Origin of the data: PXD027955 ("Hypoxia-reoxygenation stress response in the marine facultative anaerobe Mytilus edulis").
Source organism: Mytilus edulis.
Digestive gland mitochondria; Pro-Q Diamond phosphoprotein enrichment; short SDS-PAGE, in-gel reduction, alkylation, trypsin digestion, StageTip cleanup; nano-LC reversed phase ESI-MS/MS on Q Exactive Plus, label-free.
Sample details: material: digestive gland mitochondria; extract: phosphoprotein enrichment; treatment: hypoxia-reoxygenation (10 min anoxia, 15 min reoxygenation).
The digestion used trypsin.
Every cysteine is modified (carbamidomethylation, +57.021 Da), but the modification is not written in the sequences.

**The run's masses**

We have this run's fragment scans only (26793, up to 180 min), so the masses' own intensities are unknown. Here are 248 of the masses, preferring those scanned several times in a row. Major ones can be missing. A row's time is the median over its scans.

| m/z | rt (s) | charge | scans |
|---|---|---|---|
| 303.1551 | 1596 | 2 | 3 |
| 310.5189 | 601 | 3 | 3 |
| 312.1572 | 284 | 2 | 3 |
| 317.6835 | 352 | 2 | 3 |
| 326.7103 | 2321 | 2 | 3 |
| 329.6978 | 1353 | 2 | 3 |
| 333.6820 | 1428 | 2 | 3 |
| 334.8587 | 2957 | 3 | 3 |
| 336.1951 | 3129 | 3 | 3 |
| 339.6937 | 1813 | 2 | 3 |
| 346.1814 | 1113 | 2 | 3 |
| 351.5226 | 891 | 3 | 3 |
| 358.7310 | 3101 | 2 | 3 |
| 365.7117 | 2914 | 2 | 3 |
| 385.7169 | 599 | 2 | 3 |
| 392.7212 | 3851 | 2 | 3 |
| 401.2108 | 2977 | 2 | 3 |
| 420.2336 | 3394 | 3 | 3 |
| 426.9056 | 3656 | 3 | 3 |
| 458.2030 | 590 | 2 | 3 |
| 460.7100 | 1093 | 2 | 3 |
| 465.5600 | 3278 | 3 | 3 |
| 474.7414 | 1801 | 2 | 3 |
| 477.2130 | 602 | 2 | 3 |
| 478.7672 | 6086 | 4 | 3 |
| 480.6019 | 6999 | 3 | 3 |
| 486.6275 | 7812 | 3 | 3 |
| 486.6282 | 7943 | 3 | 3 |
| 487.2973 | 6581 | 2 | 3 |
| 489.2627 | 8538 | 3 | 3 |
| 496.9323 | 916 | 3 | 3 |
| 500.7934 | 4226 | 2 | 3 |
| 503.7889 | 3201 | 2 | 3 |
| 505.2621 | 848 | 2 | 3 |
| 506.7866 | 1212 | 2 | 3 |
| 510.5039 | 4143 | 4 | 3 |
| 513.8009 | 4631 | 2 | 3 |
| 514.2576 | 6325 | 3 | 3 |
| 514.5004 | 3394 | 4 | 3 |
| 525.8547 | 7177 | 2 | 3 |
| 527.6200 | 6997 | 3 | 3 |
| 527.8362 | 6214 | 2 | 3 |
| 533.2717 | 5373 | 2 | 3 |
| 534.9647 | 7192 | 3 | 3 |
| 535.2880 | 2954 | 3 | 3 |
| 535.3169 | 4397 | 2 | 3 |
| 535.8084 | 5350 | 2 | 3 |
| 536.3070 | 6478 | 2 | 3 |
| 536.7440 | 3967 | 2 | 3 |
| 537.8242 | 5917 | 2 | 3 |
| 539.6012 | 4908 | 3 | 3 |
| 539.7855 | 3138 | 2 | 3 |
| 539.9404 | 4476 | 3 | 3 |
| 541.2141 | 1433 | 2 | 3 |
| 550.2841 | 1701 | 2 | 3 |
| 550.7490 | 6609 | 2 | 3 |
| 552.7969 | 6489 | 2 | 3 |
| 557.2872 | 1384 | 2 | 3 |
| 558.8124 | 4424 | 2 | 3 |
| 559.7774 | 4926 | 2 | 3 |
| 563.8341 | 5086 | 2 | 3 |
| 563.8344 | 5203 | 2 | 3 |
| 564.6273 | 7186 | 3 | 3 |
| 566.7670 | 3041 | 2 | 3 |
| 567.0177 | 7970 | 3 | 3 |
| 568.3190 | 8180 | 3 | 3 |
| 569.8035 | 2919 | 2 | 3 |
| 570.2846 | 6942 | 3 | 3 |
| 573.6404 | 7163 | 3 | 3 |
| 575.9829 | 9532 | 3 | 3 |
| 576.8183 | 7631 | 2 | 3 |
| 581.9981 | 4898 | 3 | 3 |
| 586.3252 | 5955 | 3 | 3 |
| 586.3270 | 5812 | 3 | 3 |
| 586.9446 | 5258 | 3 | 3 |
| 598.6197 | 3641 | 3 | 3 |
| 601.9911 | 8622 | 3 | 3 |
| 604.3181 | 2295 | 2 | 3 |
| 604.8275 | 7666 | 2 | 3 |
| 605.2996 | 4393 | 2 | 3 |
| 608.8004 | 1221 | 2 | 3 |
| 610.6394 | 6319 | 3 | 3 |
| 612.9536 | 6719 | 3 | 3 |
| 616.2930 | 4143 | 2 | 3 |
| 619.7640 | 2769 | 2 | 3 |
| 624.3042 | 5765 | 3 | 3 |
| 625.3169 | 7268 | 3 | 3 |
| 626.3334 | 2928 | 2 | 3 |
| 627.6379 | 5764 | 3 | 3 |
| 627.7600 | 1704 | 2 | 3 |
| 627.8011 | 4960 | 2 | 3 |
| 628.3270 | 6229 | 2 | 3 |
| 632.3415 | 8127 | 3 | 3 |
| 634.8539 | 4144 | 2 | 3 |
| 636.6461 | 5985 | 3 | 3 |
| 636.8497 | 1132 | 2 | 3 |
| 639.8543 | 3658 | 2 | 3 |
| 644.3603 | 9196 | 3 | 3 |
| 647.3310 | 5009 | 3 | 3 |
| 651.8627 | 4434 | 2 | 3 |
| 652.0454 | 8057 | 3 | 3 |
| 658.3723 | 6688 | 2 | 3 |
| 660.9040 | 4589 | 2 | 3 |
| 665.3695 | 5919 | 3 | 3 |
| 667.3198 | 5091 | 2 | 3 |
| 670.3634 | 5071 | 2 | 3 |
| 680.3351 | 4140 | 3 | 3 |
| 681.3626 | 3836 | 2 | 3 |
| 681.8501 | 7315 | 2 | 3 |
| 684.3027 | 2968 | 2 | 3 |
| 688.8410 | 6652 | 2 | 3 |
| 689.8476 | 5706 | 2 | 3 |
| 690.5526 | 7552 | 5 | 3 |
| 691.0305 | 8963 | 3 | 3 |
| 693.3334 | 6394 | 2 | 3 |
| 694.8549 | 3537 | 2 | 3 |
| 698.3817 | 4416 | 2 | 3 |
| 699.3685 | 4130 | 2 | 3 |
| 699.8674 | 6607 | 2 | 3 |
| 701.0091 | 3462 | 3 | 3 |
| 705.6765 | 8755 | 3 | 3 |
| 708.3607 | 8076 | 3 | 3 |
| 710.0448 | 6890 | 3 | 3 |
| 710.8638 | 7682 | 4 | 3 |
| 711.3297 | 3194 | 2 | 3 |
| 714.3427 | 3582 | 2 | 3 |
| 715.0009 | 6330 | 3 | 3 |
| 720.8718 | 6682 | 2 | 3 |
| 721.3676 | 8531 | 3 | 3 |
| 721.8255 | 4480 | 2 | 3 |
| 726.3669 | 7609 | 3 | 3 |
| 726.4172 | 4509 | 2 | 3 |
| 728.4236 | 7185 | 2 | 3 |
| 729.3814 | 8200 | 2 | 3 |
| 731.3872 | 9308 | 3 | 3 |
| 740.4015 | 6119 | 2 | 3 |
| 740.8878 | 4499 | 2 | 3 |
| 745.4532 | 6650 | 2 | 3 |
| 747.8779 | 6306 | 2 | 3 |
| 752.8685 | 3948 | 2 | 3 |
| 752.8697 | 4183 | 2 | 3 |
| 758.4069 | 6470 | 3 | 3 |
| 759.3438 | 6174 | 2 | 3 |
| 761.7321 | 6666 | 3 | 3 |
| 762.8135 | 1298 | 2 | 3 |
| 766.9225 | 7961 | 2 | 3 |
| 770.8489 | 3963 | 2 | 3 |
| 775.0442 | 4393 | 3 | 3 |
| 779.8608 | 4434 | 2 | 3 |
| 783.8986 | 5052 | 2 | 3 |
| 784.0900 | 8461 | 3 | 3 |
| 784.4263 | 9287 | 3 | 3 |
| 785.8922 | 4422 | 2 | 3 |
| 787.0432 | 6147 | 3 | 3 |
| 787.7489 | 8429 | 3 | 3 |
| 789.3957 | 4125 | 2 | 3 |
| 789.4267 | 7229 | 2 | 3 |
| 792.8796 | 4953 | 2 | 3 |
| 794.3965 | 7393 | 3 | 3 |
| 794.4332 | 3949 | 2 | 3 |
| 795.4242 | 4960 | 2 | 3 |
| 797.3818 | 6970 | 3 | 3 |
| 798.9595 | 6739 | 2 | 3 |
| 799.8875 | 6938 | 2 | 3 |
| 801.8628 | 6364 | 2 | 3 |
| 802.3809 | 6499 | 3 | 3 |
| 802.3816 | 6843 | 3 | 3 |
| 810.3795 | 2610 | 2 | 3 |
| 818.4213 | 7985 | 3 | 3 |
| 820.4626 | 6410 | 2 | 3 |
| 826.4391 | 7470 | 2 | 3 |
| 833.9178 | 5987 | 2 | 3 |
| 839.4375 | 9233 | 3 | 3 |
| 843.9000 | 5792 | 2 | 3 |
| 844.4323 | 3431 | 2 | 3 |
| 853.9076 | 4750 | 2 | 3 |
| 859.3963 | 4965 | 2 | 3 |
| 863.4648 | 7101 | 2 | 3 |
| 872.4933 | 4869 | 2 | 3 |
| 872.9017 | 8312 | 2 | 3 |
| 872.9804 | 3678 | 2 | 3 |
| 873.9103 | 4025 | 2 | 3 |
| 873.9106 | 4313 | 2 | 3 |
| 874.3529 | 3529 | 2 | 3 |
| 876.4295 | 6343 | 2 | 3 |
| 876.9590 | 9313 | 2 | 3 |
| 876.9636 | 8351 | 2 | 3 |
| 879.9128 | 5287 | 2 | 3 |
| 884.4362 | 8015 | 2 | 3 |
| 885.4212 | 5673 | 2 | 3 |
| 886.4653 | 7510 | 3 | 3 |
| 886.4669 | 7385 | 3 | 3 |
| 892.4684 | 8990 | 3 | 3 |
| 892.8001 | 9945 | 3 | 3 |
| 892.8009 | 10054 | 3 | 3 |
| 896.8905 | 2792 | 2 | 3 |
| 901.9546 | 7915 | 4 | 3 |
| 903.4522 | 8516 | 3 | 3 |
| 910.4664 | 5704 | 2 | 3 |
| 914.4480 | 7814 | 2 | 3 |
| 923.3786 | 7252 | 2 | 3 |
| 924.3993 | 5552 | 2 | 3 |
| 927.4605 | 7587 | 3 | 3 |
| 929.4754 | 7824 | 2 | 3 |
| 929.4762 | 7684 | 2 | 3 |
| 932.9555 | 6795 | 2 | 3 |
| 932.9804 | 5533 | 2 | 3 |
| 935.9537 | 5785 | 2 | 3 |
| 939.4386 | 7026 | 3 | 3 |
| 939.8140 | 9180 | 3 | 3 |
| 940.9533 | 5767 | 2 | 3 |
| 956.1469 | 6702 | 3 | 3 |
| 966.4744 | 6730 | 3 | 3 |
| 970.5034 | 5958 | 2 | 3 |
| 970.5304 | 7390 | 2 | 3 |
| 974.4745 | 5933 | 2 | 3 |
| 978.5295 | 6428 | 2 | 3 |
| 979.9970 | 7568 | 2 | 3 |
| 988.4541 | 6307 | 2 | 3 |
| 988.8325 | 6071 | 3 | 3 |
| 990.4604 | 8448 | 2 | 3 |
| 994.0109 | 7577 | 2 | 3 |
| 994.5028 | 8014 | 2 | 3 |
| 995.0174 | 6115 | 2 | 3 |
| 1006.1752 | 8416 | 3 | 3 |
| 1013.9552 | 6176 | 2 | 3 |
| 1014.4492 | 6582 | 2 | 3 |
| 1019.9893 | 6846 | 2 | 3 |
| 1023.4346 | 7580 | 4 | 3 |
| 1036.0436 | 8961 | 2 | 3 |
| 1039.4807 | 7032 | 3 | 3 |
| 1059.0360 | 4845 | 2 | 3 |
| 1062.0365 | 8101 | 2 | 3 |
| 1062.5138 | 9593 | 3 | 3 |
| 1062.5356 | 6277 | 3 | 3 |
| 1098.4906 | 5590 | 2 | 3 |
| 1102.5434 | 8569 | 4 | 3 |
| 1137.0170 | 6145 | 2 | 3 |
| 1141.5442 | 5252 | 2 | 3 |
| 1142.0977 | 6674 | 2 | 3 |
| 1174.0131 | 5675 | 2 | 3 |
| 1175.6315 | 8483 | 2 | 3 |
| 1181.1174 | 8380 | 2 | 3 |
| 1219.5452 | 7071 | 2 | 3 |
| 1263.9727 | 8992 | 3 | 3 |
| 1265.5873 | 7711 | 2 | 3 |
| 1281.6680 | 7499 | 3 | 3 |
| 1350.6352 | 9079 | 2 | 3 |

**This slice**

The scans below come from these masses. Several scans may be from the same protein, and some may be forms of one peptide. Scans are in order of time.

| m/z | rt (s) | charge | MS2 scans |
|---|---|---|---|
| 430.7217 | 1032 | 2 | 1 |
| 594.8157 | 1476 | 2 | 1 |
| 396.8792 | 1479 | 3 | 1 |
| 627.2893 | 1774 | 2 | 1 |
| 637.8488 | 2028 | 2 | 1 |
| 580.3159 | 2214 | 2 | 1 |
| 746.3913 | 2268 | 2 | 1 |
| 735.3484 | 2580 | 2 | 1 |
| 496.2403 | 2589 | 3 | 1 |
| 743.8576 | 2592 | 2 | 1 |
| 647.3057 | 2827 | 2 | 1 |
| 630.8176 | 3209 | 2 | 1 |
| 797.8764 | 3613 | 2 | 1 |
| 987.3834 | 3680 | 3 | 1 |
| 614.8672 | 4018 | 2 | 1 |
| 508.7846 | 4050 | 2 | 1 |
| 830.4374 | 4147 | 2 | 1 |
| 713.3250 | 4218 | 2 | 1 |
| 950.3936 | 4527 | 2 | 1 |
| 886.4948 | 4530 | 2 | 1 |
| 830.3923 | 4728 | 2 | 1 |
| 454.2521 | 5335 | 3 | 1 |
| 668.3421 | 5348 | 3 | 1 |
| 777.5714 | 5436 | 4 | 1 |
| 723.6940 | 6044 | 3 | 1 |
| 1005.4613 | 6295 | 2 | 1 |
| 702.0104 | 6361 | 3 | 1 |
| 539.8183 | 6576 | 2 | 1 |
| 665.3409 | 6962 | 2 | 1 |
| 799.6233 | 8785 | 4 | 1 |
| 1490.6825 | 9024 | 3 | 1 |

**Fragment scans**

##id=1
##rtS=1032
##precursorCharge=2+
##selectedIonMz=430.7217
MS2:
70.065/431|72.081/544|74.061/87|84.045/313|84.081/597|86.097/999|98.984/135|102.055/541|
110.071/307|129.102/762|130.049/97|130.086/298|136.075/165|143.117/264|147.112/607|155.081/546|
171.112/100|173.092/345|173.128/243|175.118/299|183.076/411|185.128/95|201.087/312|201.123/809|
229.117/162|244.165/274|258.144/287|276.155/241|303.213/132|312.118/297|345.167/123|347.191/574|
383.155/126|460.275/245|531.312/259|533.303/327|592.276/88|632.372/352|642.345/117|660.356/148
Peak labels:
147.112 → y1 +K
276.155 → y2 +E
347.191 → y3 +A
460.275 → y4 +I
531.312 → y5 +A
660.356 → y6 +E
201.087 → b2 +EA
129.102 → y1-H2O
130.086 → y1-NH3
258.144 → y2-H2O
642.345 → y6-H2O
183.076 → b2-H2O
312.118 → b3-H2O
383.155 → b4-H2O
102.055 → a1
173.092 → a2
185.128 → AI internal
84.045 → imm. E-H2O
84.081 → imm. K-NH3
86.097 → imm. L/I
Ranked matches:
* EAEAIAEK - confident, 99%
Protein: Small ribosomal subunit protein uS2 (MEDL_14348, A0A8S3QVR3)

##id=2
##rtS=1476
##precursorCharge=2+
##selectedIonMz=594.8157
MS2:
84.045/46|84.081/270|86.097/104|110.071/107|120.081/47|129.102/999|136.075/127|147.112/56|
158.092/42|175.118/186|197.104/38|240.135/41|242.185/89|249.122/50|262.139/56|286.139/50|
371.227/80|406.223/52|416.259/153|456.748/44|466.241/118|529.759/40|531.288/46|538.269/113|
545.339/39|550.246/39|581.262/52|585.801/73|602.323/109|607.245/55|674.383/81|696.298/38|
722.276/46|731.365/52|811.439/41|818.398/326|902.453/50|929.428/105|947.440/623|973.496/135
Peak labels:
175.118 → y1 +R
416.259 → y3 +LQ
531.288 → y4 +D
602.323 → y5 +A
731.365 → y6 +E
818.398 → y7 +S
947.440 → y8 +E
538.269 → y9 2+ +K
242.185 → b2 +LK
371.227 → b3 +E
158.092 → y1-NH3
929.428 → y8-H2O
529.759 → y9-NH3 2+
585.801 → prec-H2O 2+
84.045 → imm. E-H2O
84.081 → imm. K-NH3
86.097 → imm. L/I
Ranked matches:
* LKESEADLQR - confident, 99%
Protein: SEPT7 (MEDL_45425, A0A8S3TVI5)

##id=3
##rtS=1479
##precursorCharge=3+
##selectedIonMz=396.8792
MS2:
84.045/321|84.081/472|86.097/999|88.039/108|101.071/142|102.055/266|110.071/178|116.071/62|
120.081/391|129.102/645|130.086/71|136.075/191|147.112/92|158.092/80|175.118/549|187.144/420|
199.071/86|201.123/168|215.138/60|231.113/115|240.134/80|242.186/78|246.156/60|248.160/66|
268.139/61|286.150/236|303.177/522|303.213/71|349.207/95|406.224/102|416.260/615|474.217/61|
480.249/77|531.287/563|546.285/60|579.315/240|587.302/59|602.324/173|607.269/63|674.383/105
The same neutral mass as scan 2, in a different charge state and at about the same time. Recurring here: that scan's b2, y1, y3, y4 and y5.
Peak labels:
175.118 → y1 +R
303.177 → y2 +Q
416.260 → y3 +L
531.287 → y4 +D
602.324 → y5 +A
242.186 → b2 +LK
587.302 → b5 +ESE
158.092 → y1-NH3
286.150 → y2-NH3
474.217 → KESE internal
84.045 → imm. E-H2O
84.081 → imm. K-NH3
86.097 → imm. L/I
88.039 → imm. D
101.071 → imm. Q
102.055 → imm. E
Ranked matches:
* LKESEADLQR - confident, 98%
Protein: SEPT7 (MEDL_45425, A0A8S3TVI5)

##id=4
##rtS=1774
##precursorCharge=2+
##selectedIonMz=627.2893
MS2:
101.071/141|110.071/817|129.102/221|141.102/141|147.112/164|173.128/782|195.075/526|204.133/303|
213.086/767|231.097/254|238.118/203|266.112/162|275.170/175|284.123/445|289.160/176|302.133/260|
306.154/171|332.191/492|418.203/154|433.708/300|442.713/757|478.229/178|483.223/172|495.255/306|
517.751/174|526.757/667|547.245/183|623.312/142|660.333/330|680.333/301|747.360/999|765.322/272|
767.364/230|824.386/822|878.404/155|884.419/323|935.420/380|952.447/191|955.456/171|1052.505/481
Peak labels:
147.112 → y1 +K
204.133 → y2 +G
275.170 → y3 +A
332.191 → y4 +G
495.255 → y5 +Y
623.312 → y7 +GA
680.333 → y8 +G
767.364 → y9 +S
824.386 → y10 +G
952.447 → y11 +Q
231.097 → b2 +[Acetyl]-ST
302.133 → b3 +A
129.102 → y1-H2O
478.229 → y5-NH3
935.420 → y11-NH3
213.086 → b2-H2O
284.123 → b3-H2O
101.071 → imm. Q
Ranked matches:
* [Acetyl]-STAQGSGGAYGAGK - confident, 99%
Protein: Synaptogyrin-3 (MEDL_41272, A0A8S3T3X9)
Another precursor seems to contribute: SIPAHSLEEGGR (2+), giving y3 289.160, y4 418.203, y5 547.245, y6 660.333, y7 747.360, y8 884.419, y9 955.456, y10 1052.505

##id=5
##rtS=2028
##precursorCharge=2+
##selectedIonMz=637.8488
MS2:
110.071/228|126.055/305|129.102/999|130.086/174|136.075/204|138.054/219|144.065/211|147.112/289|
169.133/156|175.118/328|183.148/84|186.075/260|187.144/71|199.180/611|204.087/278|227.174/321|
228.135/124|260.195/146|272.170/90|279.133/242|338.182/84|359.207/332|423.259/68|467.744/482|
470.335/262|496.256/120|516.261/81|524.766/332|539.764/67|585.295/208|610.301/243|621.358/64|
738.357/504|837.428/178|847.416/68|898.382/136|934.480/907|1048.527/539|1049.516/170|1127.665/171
Peak labels:
175.118 → y1 +R
272.170 → y2 +P
496.256 → y4 +HS
610.301 → y5 +N
738.357 → y6 +Q
837.428 → y7 +V
934.480 → y8 +P
467.744 → y8 2+
1048.527 → y9 +N
524.766 → y9 2+
227.174 → b2 +LI
199.180 → a2
228.135 → IN internal
110.071 → imm. H
Ranked matches:
* LINPVQNHSPR - confident, 99%
Protein: Ragulator complex protein LAMTOR1 (MEDL_65870, A0A8S3VI00)

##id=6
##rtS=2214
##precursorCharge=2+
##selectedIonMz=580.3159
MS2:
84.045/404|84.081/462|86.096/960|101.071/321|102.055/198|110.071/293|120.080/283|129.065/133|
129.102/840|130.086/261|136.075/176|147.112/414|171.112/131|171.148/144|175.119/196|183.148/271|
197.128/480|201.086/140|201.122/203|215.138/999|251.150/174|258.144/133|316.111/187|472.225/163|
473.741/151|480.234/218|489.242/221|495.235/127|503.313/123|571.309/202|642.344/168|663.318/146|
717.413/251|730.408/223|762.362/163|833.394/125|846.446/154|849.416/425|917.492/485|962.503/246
Peak labels:
147.112 → y1 +K
503.313 → y4 +KVE
717.413 → y6 +DV
846.446 → y7 +E
917.492 → y8 +A
129.102 → y1-H2O
130.086 → y1-NH3
258.144 → y2-H2O
102.055 → a1
215.138 → a2
571.309 → prec-H2O 2+
316.111 → AED internal
84.045 → imm. E-H2O
84.081 → imm. K-NH3
86.096 → imm. L/I
Ranked matches:
* EIAEDVKVEK - confident, 99%
Protein: GLG1 (MEDL_68491, A0A8S3VGQ8)

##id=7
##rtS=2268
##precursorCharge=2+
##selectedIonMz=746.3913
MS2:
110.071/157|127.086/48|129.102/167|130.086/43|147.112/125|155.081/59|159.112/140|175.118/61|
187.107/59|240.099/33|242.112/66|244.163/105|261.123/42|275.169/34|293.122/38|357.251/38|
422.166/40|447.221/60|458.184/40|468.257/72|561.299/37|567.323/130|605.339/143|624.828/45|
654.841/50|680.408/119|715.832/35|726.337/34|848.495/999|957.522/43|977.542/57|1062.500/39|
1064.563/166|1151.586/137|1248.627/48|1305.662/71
Peak labels:
147.112 → y1 +K
244.163 → y2 +P
468.257 → y4 +SH
567.323 → y5 +V
680.408 → y6 +I
848.495 → y8 +PA
977.542 → y9 +E
1064.563 → y10 +S
1151.586 → y11 +S
624.828 → y12 2+ +P
1305.662 → y13 +G
187.107 → b2 +SV
1248.627 → b13
129.102 → y1-H2O
130.086 → y1-NH3
159.112 → a2
127.086 → GP-CO internal
155.081 → GP internal
242.112 → GPS internal
605.339 → PAIVSH internal
110.071 → imm. H
Ranked matches:
* SVGPSSEPAIVSHPK - confident, 99%
Protein: Ragulator complex protein LAMTOR1 (MEDL_65870, A0A8S3VI00)

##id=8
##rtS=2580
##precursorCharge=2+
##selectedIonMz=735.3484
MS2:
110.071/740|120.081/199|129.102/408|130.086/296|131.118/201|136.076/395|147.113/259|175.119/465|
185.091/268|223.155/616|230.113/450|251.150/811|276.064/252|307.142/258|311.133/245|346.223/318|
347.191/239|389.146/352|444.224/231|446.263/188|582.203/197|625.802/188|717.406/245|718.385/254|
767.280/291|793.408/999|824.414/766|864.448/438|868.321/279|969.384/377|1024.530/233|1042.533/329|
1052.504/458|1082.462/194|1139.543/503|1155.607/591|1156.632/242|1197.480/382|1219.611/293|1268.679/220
Peak labels:
147.113 → y1 +K
347.191 → y3 +AE
446.263 → y4 +V
793.408 → y7 +PSY
864.448 → y8 +A
1052.504 → y10 +GM
1139.543 → y11 +S
129.102 → y1-H2O
130.086 → y1-NH3
185.091 → b2-H2O
136.076 → imm. Y
Ranked matches:
* TTQSGMAPSYVAEK - confident, 99%
Protein: DHRS7B (MEDL_14234, A0A8S3R352)

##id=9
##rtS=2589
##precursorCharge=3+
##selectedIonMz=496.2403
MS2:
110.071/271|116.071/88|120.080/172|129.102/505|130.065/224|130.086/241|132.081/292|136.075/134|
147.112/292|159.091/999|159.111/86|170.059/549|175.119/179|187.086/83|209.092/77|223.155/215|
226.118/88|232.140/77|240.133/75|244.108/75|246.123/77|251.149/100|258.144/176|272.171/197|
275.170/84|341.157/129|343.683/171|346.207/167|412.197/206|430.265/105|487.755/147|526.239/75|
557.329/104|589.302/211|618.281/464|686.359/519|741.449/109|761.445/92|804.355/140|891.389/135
Peak labels:
147.112 → y1 +K
275.170 → y2 +Q
346.207 → y3 +A
589.302 → y5 +GW
686.359 → y6 +P
343.683 → y6 2+
129.102 → y1-H2O
130.086 → y1-NH3
258.144 → y2-NH3
412.197 → b3-NH3
526.239 → b4-NH3
341.157 → PGW internal
159.091 → imm. W
Ranked matches:
* WNKNEEPGWAQK - fairly confident, 90%
Protein: HSac2 domain-containing protein (MEDL_62383, A0A8S3V2Y4)

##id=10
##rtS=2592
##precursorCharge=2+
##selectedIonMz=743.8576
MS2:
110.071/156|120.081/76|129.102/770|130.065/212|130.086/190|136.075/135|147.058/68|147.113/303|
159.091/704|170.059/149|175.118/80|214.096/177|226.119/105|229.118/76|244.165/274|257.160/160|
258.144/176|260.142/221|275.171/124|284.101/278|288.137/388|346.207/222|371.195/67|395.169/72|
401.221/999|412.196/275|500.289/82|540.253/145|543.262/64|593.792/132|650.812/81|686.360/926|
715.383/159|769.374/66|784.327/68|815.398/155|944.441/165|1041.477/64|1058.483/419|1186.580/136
The same neutral mass as scan 9, at another charge and at about the same time. Shared peaks include that scan's y1, y2, y3 and y6.
Peak labels:
147.113 → y1 +K
275.171 → y2 +Q
346.207 → y3 +A
686.360 → y6 +PGW
815.398 → y7 +E
944.441 → y8 +E
1058.483 → y9 +N
1186.580 → y10 +K
593.792 → y10 2+
650.812 → y11 2+ +N
543.262 → b4
129.102 → y1-H2O
130.086 → y1-NH3
257.160 → y2-H2O
258.144 → y2-NH3
284.101 → b2-NH3
412.196 → b3-NH3
784.327 → b6-NH3
401.221 → a3
540.253 → PGWAQ internal
159.091 → imm. W
Ranked matches:
* WNKNEEPGWAQK - confident, 99%
Protein: HSac2 domain-containing protein (MEDL_62383, A0A8S3V2Y4)

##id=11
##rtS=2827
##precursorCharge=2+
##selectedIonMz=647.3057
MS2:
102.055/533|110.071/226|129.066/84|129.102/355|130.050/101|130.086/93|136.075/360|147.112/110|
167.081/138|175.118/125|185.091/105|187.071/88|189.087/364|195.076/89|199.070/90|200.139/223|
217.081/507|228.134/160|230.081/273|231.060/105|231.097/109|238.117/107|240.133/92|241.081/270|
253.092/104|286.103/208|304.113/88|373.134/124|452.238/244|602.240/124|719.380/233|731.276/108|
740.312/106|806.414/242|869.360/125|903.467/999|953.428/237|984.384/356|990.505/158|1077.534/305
Peak labels:
175.118 → y1 +R
719.380 → y7
806.414 → y8 +S
903.467 → y9 +P
452.238 → y9 2+
990.505 → y10 +S
1077.534 → y11 +S
217.081 → b2 +SE
304.113 → b3 +S
199.070 → b2-H2O
286.103 → b3-H2O
373.134 → b4-H2O
189.087 → a2
129.066 → GA internal
167.081 → SP-H2O internal
185.091 → SP internal
102.055 → imm. E
Ranked matches:
* SESSPSAPFGATR - confident, 99%
Protein: ANKRD28 (MEDL_63592, A0A8S3V2N4)

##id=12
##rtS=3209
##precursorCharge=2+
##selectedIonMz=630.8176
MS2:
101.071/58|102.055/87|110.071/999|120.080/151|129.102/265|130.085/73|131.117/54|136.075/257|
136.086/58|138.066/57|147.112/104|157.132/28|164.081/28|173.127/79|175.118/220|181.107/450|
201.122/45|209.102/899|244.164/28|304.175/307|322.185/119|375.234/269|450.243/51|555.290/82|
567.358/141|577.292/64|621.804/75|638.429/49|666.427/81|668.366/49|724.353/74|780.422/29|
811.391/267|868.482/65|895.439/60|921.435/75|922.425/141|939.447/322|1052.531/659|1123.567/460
Peak labels:
175.118 → y1 +R
375.234 → y3 +SL
577.292 → y5 +SD
724.353 → y6 +F
811.391 → y7 +S
939.447 → y8 +Q
1052.531 → y9 +I
1123.567 → y10 +A
209.102 → b2 +HA
322.185 → b3 +I
450.243 → b4 +Q
921.435 → y8-H2O
922.425 → y8-NH3
304.175 → b3-H2O
181.107 → a2
101.071 → imm. Q
110.071 → imm. H
120.080 → imm. F
Ranked matches:
* HAIQSFSDSLR - confident, 99%
Protein: DHRS7B (MEDL_14234, A0A8S3R352)
Another precursor seems to contribute: TVRPLVSDEDFEQTKK (3+), giving y1 147.112, b2 201.122, b5 567.358, b6 666.427, y6 780.422, b8 868.482

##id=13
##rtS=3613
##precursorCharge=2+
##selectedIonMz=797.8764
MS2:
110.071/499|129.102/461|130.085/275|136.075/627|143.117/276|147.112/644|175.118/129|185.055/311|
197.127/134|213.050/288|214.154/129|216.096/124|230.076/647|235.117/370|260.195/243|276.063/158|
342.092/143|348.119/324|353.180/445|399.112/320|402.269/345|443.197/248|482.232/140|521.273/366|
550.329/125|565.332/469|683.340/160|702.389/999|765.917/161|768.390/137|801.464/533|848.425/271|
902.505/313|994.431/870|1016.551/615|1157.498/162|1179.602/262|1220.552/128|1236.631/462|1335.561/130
Peak labels:
147.112 → y1 +K
260.195 → y2 +L
402.269 → y4 +AA
565.332 → y5 +Y
702.389 → y6 +H
801.464 → y7 +V
902.505 → y8 +T
1016.551 → y9 +N
1179.602 → y10 +Y
1236.631 → y11 +G
683.340 → y12 2+ +E
230.076 → b2 +DN
1335.561 → b12
129.102 → y1-H2O
130.085 → y1-NH3
213.050 → b2-NH3
342.092 → b3-NH3
399.112 → b4-NH3
216.096 → NT internal
110.071 → imm. H
136.075 → imm. Y
Ranked matches:
* DNEGYNTVHYAALK - confident, 99%
Protein: ANKRD28 (MEDL_63592, A0A8S3V2N4)

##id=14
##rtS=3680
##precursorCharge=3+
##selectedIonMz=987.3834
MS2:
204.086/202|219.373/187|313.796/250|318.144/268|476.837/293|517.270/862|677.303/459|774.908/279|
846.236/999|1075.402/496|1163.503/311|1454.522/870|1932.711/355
Peak labels:
517.270 → y4
677.303 → y5 +C
1454.522 → y12
1075.402 → b9
318.144 → PGY internal
Ranked matches:
* HTDGDCTCKPGYIGDNCESDCPSWK selected as M+1 - tentative, 60%
Protein: MEGF10_11 (MEDL_30086, A0A8S3SE38), if the peptide is right

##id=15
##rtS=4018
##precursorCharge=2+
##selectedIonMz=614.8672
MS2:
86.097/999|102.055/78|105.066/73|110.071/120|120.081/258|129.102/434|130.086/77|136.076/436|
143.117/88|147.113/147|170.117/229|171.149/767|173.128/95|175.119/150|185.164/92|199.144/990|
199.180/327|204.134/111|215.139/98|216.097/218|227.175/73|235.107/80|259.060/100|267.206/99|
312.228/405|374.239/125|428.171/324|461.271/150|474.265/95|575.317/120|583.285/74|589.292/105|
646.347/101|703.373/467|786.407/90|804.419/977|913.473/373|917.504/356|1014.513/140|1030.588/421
Peak labels:
147.113 → y1 +K
204.134 → y2 +G
374.239 → y4 +GL
461.271 → y5 +S
575.317 → y6 +N
646.347 → y7 +A
703.373 → y8 +G
804.419 → y9 +T
917.504 → y10 +I
1030.588 → y11 +L
199.144 → b2 +VV
312.228 → b3 +L
129.102 → y1-H2O
130.086 → y1-NH3
786.407 → y9-H2O
171.149 → a2
199.180 → LI-CO internal
215.139 → IT internal
227.175 → LI internal
86.097 → imm. L/I
Ranked matches:
* VVLITGANSGLGK - confident, 99%
Protein: DHRS7B (MEDL_14234, A0A8S3R352)

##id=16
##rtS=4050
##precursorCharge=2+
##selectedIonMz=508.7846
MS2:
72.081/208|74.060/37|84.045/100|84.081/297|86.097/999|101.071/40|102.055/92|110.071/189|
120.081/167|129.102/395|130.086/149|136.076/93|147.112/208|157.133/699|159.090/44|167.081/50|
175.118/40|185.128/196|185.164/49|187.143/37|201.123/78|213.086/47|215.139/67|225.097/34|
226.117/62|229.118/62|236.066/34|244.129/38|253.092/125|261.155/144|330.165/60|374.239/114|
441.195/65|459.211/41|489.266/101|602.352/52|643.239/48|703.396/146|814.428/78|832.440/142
Peak labels:
147.112 → y1 +K
261.155 → y2 +N
374.239 → y3 +L
489.266 → y4 +D
602.352 → y5 +L
703.396 → y6 +T
832.440 → y7 +E
185.128 → b2 +AL
129.102 → y1-H2O
130.086 → y1-NH3
244.129 → y2-NH3
814.428 → y7-H2O
157.133 → a2
187.143 → TL-CO internal
201.123 → LD-CO internal
215.139 → TL internal
229.118 → LD internal
330.165 → TLD internal
74.060 → imm. T
84.045 → imm. E-H2O
84.081 → imm. K-NH3
86.097 → imm. L/I
102.055 → imm. E
Ranked matches:
* ALETLDLNK - confident, 98%
Protein: EH domain-binding protein 1-like protein 1,EH domain-binding protein 1 (MEDL_37971, A0A8S3T1M5)

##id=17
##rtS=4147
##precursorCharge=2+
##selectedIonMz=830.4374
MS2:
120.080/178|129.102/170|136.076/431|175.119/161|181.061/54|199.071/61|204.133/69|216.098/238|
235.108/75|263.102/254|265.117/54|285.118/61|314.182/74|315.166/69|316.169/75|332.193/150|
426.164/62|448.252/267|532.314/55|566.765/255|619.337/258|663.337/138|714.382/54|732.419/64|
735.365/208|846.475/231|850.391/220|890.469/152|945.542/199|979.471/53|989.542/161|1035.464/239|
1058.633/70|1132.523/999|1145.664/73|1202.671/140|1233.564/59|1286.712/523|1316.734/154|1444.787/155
Peak labels:
204.133 → y2 +GK
332.193 → y3 +Q
532.314 → y5 +SI
619.337 → y6 +S
732.419 → y7 +I
846.475 → y8 +N
945.542 → y9 +V
1058.633 → y10 +I
1145.664 → y11 +S
1202.671 → y12 +G
1316.734 → y13 +N
1444.787 → y14 +Q
216.098 → b2 +SQ
129.102 → y1-H2O
314.182 → y3-H2O
315.166 → y3-NH3
714.382 → y14-NH3 2+
199.071 → b2-NH3
316.169 → a3
Ranked matches:
* SQQNGSIVNISSIQGK - confident, 99%
Protein: DHRS7B (MEDL_14234, A0A8S3R352)
Another precursor seems to contribute: FDYTPGQDTADSVSR (2+), giving y1 175.119, b2 263.102, y4 448.252, y7 735.365, y8 850.391, y11 1132.523

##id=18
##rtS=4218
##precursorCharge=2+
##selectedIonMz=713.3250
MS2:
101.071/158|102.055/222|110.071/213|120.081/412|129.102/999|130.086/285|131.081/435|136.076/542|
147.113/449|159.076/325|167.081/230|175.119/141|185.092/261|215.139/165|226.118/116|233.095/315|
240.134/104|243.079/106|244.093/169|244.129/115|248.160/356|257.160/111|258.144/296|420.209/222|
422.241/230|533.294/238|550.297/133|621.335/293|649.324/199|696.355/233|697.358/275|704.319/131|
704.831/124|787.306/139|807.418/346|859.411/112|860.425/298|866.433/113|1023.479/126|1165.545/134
Peak labels:
147.113 → y1 +K
422.241 → y3 +FQ
550.297 → y4 +Q
621.335 → y5 +A
807.418 → y6 +W
1165.545 → y9 +DDK
129.102 → y1-H2O
130.086 → y1-NH3
257.160 → y2-H2O
258.144 → y2-NH3
243.079 → b2-H2O
787.306 → b6-H2O
102.055 → a1
233.095 → a2
704.319 → prec-H2O 2+
101.071 → imm. Q
120.081 → imm. F
Ranked matches:
* EMDDKWAQFQK - confident, 99%
Protein: SEPT7 (MEDL_45425, A0A8S3TVI5)

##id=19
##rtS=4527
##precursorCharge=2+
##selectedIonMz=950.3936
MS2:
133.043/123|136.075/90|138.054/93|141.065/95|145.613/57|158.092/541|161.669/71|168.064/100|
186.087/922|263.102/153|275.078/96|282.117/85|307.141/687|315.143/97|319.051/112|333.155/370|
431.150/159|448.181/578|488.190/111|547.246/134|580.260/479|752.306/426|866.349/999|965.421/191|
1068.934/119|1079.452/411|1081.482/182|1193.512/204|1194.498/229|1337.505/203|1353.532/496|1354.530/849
Peak labels:
307.141 → y2 +CK
580.260 → y4 +CI
752.306 → y6 +GD
866.349 → y7 +N
965.421 → y8 +V
1079.452 → y9 +N
1193.512 → y10 +N
1353.532 → y11 +C
186.087 → b2 +NA
333.155 → b3 +F
448.181 → b4 +D
547.246 → b5 +V
315.143 → b3-H2O
431.150 → b4-NH3
158.092 → a2
263.102 → FD internal
275.078 → CN internal
488.190 → VCNN internal
133.043 → imm. C(cam)
Ranked matches:
* NAFDVCNNVNGDCICK - confident, 99%
Protein: MEGF10_11 (MEDL_30086, A0A8S3SE38)

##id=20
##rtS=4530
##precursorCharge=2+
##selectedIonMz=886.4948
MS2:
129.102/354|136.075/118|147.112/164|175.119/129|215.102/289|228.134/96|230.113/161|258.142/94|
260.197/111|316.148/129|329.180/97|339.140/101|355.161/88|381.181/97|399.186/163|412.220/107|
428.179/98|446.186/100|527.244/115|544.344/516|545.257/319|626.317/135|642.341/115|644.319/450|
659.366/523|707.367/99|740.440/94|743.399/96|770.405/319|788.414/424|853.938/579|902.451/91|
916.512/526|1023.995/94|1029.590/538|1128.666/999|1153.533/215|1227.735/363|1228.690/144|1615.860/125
Peak labels:
147.112 → y1 +K
260.197 → y2 +L
544.344 → y5 +GVQ
659.366 → y6 +N[Deamidated]
788.414 → y7 +E
916.512 → y8 +K
1029.590 → y9 +L
1128.666 → y10 +V
1227.735 → y11 +V
215.102 → b2 +VD
316.148 → b3 +T
545.257 → b5 +TQ
644.319 → b6 +V
743.399 → b7 +V
129.102 → y1-H2O
642.341 → y6-NH3
770.405 → y7-H2O
399.186 → b4-H2O
527.244 → b5-H2O
626.317 → b6-H2O
228.134 → QV internal
230.113 → TQ internal
258.142 → KE internal
329.180 → TQV internal
446.186 → DTTQ internal
Ranked matches:
* VDTTQVVLKEN[Deamidated]GVQLK - confident, 98%
Protein: SEPT7 (MEDL_45425, A0A8S3TVI5)

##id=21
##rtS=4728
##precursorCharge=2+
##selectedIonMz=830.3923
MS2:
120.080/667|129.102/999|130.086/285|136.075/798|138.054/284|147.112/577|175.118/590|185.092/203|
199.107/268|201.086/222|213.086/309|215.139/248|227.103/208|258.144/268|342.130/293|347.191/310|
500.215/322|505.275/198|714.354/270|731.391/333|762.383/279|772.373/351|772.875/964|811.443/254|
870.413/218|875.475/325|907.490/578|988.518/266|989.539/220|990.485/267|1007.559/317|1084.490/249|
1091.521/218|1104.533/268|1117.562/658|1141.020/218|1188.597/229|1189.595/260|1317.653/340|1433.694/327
Peak labels:
147.112 → y1 +K
347.191 → y3 +AE
731.391 → y7
988.518 → y9 +KE
1117.562 → y10 +E
1188.597 → y11 +A
1317.653 → y12 +E
772.373 → y14 2+ +PE
213.086 → b2 +DP
342.130 → b3 +E
500.215 → b9 2+
129.102 → y1-H2O
130.086 → y1-NH3
258.144 → y2-H2O
714.354 → y7-NH3
185.092 → a2
772.875 → y14 2+ M+1
1189.595 → y11 M+1
Ranked matches:
* DPEEAEKEAEAIAEK selected as M+1 - confident, 99%
Protein: Small ribosomal subunit protein uS2 (MEDL_14348, A0A8S3QVR3)

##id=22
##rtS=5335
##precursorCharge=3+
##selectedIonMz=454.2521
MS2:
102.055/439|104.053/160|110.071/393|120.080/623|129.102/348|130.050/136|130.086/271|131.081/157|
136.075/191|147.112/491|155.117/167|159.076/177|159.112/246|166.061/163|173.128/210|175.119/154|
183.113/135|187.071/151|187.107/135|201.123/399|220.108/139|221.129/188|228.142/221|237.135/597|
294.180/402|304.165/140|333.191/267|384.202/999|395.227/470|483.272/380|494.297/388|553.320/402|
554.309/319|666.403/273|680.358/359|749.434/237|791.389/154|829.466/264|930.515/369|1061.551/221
Peak labels:
175.119 → y1 +R
553.320 → y4 +HQL
666.403 → y5 +L
829.466 → y6 +Y
930.515 → y7 +T
1061.551 → y8 +M
201.123 → b2 +LS
183.113 → b2-H2O
173.128 → a2
104.053 → imm. M
110.071 → imm. H
136.075 → imm. Y
Ranked matches:
* LSVMTYLHQLR - confident, 99%
Protein: EH domain-binding protein 1-like protein 1,EH domain-binding protein 1 (MEDL_37971, A0A8S3T1M5)

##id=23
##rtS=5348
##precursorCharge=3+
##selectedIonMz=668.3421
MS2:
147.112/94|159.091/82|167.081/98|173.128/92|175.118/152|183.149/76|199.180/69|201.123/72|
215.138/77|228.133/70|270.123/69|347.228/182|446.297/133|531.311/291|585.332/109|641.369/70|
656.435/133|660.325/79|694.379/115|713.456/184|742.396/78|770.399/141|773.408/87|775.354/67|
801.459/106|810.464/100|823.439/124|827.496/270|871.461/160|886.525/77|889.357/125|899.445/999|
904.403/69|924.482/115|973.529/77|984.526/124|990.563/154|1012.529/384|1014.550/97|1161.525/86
Peak labels:
175.118 → y1 +R
660.325 → y5
775.354 → y6 +D
904.403 → y7 +E
1161.525 → y9 +EK
823.439 → b7-H2O
Ranked matches:
* QMQLNILEKEDDLEQR selected as M+1 - leaning, 75%
Protein: EH domain-binding protein 1-like protein 1,EH domain-binding protein 1 (MEDL_37971, A0A8S3T1M5), if the peptide is right

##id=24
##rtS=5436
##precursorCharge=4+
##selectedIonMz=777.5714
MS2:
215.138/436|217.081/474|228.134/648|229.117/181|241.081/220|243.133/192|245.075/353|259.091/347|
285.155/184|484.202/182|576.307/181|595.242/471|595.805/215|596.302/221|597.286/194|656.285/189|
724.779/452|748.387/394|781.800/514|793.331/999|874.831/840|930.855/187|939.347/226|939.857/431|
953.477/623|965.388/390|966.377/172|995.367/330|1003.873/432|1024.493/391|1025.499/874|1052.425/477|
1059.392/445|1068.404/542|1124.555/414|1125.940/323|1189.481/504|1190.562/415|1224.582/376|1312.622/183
Peak labels:
656.285 → y5
793.331 → y6 +H
965.388 → y8 +GD
1052.425 → y9 +S
1189.481 → y10 +H
595.242 → y10 2+
724.779 → y13 2+ +SGD
781.800 → y14 2+ +N
874.831 → y16 2+ +GE
939.347 → y17 2+ +E
1003.873 → y18 2+ +E
1068.404 → y19 2+ +E
217.081 → b2 +TD
930.855 → y17-NH3 2+
995.367 → y18-NH3 2+
1059.392 → y19-H2O 2+
484.202 → b5-NH3
596.302 → b6-H2O
597.286 → b6-NH3
215.138 → EL-CO internal
228.134 → NL internal
229.117 → DI internal
241.081 → EE-H2O internal
243.133 → EL internal
245.075 → DE internal
259.091 → EE internal
285.155 → IGN internal
Ranked matches:
* TDIGNLDELEEEGENSGDHSGDHSFCSR selected as M+1 - fairly confident, 90%
Protein: EH domain-binding protein 1-like protein 1,EH domain-binding protein 1 (MEDL_37971, A0A8S3T1M5)

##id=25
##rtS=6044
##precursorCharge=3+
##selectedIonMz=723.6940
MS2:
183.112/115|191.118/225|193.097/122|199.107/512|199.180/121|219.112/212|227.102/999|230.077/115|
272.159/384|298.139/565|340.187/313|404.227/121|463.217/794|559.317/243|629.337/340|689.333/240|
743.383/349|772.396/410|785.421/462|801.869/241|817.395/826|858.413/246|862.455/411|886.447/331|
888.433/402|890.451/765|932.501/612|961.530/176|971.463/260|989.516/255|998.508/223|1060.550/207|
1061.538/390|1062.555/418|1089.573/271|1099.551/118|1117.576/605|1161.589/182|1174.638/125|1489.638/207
Peak labels:
404.227 → y3 +WAK
689.333 → y6 +GNN
817.395 → y8 +GA
888.433 → y9 +A
629.337 → b5
743.383 → b6 +N
890.451 → b7 +F
989.516 → b8 +V
1060.550 → b9 +A
1117.576 → b10 +G
1099.551 → b10-H2O
862.455 → a7
1089.573 → a10
Ranked matches:
* LFRPDNFVAGYAGAGNNWAK selected as M+1 - fairly confident, 90%

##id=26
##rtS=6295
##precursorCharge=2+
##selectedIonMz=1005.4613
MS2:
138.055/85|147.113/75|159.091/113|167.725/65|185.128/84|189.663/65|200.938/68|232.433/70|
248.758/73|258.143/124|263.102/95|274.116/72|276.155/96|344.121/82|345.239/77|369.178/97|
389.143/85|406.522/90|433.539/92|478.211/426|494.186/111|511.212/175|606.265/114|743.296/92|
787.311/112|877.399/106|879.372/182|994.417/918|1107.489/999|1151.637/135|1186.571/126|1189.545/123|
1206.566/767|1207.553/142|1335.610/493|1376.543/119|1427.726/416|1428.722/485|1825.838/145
Peak labels:
147.113 → y1 +K
276.155 → y2 +E
478.211 → y4 +SD
606.265 → y5 +Q
879.372 → y7 +CL
994.417 → y8 +D
1107.489 → y9 +I
1206.566 → y10 +V
1335.610 → y11 +E
185.128 → b2 +IA
258.143 → y2-H2O
1189.545 → y10-NH3
511.212 → b5-NH3
787.311 → b7-NH3
344.121 → DNN internal
Ranked matches:
* IADNNFEVIDCLQSDEK - confident, 99%
Protein: GLG1 (MEDL_68491, A0A8S3VGQ8)

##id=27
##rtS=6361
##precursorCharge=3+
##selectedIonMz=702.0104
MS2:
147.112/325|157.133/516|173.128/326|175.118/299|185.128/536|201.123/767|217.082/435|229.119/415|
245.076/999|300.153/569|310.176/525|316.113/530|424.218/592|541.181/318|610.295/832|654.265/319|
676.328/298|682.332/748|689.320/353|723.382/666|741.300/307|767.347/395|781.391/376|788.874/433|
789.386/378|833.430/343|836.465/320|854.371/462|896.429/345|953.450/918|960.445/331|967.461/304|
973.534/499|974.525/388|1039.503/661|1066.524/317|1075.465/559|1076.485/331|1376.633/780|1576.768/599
Peak labels:
147.112 → y1 +K
310.176 → y2 +Y
424.218 → y3 +N
610.295 → y4 +W
723.382 → y5 +L
836.465 → y6 +L
973.534 → y7 +H
1376.633 → y10 +DCQ
1576.768 → y12 +SI
788.874 → y12 2+
960.445 → y15 2+ +DEV
185.128 → b2 +IA
300.153 → b3 +D
157.133 → a2
173.128 → SI-CO internal
201.123 → SI internal
217.082 → DE-CO internal
229.119 → EV internal
245.076 → DE internal
316.113 → ADE internal
541.181 → DCQH internal
Ranked matches:
* IADEVSIDCQHLLWNYK - confident, 99%
Protein: GLG1 (MEDL_68491, A0A8S3VGQ8)

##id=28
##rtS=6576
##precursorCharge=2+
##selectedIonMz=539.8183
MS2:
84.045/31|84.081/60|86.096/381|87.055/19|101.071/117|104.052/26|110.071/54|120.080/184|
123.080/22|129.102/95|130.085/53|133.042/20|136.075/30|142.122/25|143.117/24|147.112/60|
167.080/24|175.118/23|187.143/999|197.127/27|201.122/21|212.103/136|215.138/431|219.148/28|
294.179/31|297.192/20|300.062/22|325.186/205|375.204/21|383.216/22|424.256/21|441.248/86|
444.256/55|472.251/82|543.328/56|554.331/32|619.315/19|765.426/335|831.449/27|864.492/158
Peak labels:
147.112 → y1 +K
294.179 → y2 +F
441.248 → y3 +F
554.331 → y4 +L
765.426 → y6 +PN
383.216 → y6 2+
864.492 → y7 +V
215.138 → b2 +TI
129.102 → y1-H2O
130.085 → y1-NH3
197.127 → b2-H2O
187.143 → a2
212.103 → PN internal
325.186 → PNL internal
424.256 → IVPN internal
472.251 → PNLF internal
84.081 → imm. K-NH3
86.096 → imm. L/I
87.055 → imm. N
120.080 → imm. F
Ranked matches:
* TIVPNLFFK - confident, 99%
Protein: DHRS7B (MEDL_14234, A0A8S3R352)

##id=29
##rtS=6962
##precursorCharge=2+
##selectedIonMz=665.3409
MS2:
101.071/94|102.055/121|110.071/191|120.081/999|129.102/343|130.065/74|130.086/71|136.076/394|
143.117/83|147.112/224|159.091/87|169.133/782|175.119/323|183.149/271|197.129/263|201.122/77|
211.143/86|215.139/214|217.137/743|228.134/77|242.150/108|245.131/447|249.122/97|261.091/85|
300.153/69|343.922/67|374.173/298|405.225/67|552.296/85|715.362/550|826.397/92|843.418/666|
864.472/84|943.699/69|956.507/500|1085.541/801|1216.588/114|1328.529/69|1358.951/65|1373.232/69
Peak labels:
175.119 → y1 +R
405.225 → y3 +VM
552.296 → y4 +F
715.362 → y5 +Y
843.418 → y6 +Q
956.507 → y7 +I
1085.541 → y8 +E
1216.588 → y9 +M
245.131 → b2 +LM
374.173 → b3 +E
826.397 → y6-NH3
217.137 → a2
242.150 → IQ internal
261.091 → ME internal
101.071 → imm. Q
102.055 → imm. E
120.081 → imm. F
136.076 → imm. Y
Ranked matches:
* LMEIQYFVMR - confident, 99%
Protein: GLG1 (MEDL_68491, A0A8S3VGQ8)

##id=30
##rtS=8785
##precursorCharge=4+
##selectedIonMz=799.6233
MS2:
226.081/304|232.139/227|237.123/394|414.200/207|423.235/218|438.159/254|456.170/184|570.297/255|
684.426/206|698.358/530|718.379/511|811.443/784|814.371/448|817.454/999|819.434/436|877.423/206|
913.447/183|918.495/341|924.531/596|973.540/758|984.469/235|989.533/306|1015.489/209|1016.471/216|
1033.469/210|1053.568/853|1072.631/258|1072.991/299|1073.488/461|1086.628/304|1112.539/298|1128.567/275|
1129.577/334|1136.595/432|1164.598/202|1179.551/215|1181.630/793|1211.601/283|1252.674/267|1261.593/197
Peak labels:
814.371 → y6
913.447 → y7 +V
984.469 → y8 +A
1112.539 → y9 +Q
1211.601 → y10 +V
877.423 → y14 2+
1015.489 → y16 2+ +EF
1072.991 → y17 2+ +D
1179.551 → y19 2+ +NV
226.081 → b2-H2O
456.170 → b4-H2O
1033.469 → b17-NH3 2+
1073.488 → y17 2+ M+1
Ranked matches:
* ENETVTYNVDEFYEHLVQAVSECYKK selected as M+1 - fairly confident, 90%
Protein: HSac2 domain-containing protein (MEDL_62383, A0A8S3V2Y4)

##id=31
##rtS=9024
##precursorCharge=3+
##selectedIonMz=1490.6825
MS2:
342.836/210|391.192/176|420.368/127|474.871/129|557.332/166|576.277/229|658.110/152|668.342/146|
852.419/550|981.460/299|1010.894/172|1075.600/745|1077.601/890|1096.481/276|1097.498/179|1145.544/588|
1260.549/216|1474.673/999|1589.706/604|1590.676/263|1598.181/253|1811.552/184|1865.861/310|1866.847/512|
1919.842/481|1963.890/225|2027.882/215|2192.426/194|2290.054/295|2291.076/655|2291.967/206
Peak labels:
391.192 → y3 +ESR
576.277 → y5 +NA
852.419 → y7 +YL
981.460 → y8 +E
1096.481 → y9 +D
1474.673 → y12 +SKY
1589.706 → y13 +D
1865.861 → y15 +YI
2290.054 → y19
1145.544 → y19 2+
1598.181 → y26 2+
1919.842 → y33 2+
2027.882 → y35 2+ +DT
2291.076 → y19 M+1
Ranked matches:
* LTTVDTPGFGDAVDNSN[Deamidated]CWQPVIDYIDSKYDEYLNAESR selected as M+1 - tentative, 40%
* LTTVDTPGFGDAVDN[Deamidated]SNCWQPVIDYIDSKYDEYLNAESR selected as M+1 - doubtful, 35%
* LTTVDTPGFGDAVDNSNCWQ[Deamidated]PVIDYIDSKYDEYLNAESR selected as M+1 - doubtful, 10%
Protein: SEPT7 (MEDL_45425, A0A8S3TVI5)

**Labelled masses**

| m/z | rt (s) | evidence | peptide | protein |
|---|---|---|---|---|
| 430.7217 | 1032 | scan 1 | EAEAIAEK | Small ribosomal subunit protein uS2 (A0A8S3QVR3) |
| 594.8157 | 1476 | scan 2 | LKESEADLQR | SEPT7 (A0A8S3TVI5) |
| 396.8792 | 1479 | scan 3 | LKESEADLQR | SEPT7 (A0A8S3TVI5) |
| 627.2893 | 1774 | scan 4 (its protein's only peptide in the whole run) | [Acetyl]-STAQGSGGAYGAGK | Synaptogyrin-3 (A0A8S3T3X9) (rests on one peptide) |
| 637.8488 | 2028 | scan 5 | LINPVQNHSPR | Ragulator complex protein LAMTOR1 (A0A8S3VI00) |
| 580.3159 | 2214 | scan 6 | EIAEDVKVEK | GLG1 (A0A8S3VGQ8) |
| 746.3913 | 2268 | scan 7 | SVGPSSEPAIVSHPK | Ragulator complex protein LAMTOR1 (A0A8S3VI00) |
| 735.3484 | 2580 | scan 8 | TTQSGMAPSYVAEK | DHRS7B (A0A8S3R352) |
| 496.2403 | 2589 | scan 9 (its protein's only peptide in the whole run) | WNKNEEPGWAQK | HSac2 domain-containing protein (A0A8S3V2Y4) (rests on one peptide) |
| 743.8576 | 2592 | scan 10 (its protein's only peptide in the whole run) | WNKNEEPGWAQK | HSac2 domain-containing protein (A0A8S3V2Y4) (rests on one peptide) |
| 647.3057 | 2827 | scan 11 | SESSPSAPFGATR | ANKRD28 (A0A8S3V2N4) |
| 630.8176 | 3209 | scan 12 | HAIQSFSDSLR | DHRS7B (A0A8S3R352) |
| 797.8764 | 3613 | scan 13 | DNEGYNTVHYAALK | ANKRD28 (A0A8S3V2N4) |
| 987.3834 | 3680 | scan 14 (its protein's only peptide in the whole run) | HTDGDCTCKPGYIGDNCESDCPSWK selected as M+1 (uncertain) | MEGF10_11 (A0A8S3SE38), if the peptide is right (rests on one peptide) |
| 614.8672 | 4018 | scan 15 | VVLITGANSGLGK | DHRS7B (A0A8S3R352) |
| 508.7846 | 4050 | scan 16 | ALETLDLNK | EH domain-binding protein 1-like protein 1,EH domain-binding protein 1 (A0A8S3T1M5) |
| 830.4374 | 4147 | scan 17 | SQQNGSIVNISSIQGK | DHRS7B (A0A8S3R352) |
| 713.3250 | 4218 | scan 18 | EMDDKWAQFQK | SEPT7 (A0A8S3TVI5) |
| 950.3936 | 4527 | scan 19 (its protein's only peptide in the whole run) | NAFDVCNNVNGDCICK | MEGF10_11 (A0A8S3SE38) (rests on one peptide) |
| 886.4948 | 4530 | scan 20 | VDTTQVVLKEN[Deamidated]GVQLK | SEPT7 (A0A8S3TVI5) |
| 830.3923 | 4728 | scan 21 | DPEEAEKEAEAIAEK selected as M+1 | Small ribosomal subunit protein uS2 (A0A8S3QVR3) |
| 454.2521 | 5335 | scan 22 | LSVMTYLHQLR | EH domain-binding protein 1-like protein 1,EH domain-binding protein 1 (A0A8S3T1M5) |
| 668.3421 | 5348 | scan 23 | QMQLNILEKEDDLEQR selected as M+1 (uncertain) | EH domain-binding protein 1-like protein 1,EH domain-binding protein 1 (A0A8S3T1M5), if the peptide is right |
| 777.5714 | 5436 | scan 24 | TDIGNLDELEEEGENSGDHSGDHSFCSR selected as M+1 | EH domain-binding protein 1-like protein 1,EH domain-binding protein 1 (A0A8S3T1M5) |
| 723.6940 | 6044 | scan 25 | LFRPDNFVAGYAGAGNNWAK selected as M+1 | - |
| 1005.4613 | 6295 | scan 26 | IADNNFEVIDCLQSDEK | GLG1 (A0A8S3VGQ8) |
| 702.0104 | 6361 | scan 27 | IADEVSIDCQHLLWNYK | GLG1 (A0A8S3VGQ8) |
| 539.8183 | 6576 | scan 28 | TIVPNLFFK | DHRS7B (A0A8S3R352) |
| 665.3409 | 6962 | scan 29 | LMEIQYFVMR | GLG1 (A0A8S3VGQ8) |
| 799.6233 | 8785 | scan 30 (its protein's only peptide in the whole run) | ENETVTYNVDEFYEHLVQAVSECYKK selected as M+1 | HSac2 domain-containing protein (A0A8S3V2Y4) (rests on one peptide) |
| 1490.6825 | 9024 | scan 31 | LTTVDTPGFGDAVDNSN[Deamidated]CWQPVIDYIDSKYDEYLNAESR selected as M+1 (uncertain) | SEPT7 (A0A8S3TVI5) |

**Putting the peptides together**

- Scans 1 and 21: 2 peptides of Small ribosomal subunit protein uS2 (MEDL_14348, A0A8S3QVR3). These scans cover residues 173-187 of its 273 residues.
- Scans 2, 3, 18, 20 and 31: 4 peptides of SEPT7 (MEDL_45425, A0A8S3TVI5). These scans cover residues 284-338, 561-570 and 585-595 of its 625 residues.
- Scans 5 and 7: 2 peptides of Ragulator complex protein LAMTOR1 (MEDL_65870, A0A8S3VI00). These scans cover residues 24-49 of its 162 residues.
- Scans 6, 26, 27 and 29: 4 peptides of GLG1 (MEDL_68491, A0A8S3VGQ8). These scans cover residues 246-279, 469-478 and 668-677 of its 1026 residues.
- Scans 8, 12, 15, 17 and 28: 5 peptides of DHRS7B (MEDL_14234, A0A8S3R352). These scans cover residues 45-57, 172-187, 201-211, 249-262 and 289-297 of its 314 residues.
- Scans 9, 10 and 30: 2 peptides of HSac2 domain-containing protein (MEDL_62383, A0A8S3V2Y4). These scans cover residues 197-208 and 232-257 of its 300 residues.
- Scans 11 and 13: 2 peptides of ANKRD28 (MEDL_63592, A0A8S3V2N4). These scans cover residues 493-506 and 878-890 of its 926 residues.
- Scans 16, 22 and 24: 3 peptides of EH domain-binding protein 1-like protein 1,EH domain-binding protein 1 (MEDL_37971, A0A8S3T1M5). These scans cover residues 180-207, 414-422 and 523-533 of its 1112 residues. Scan 23 may belong here too.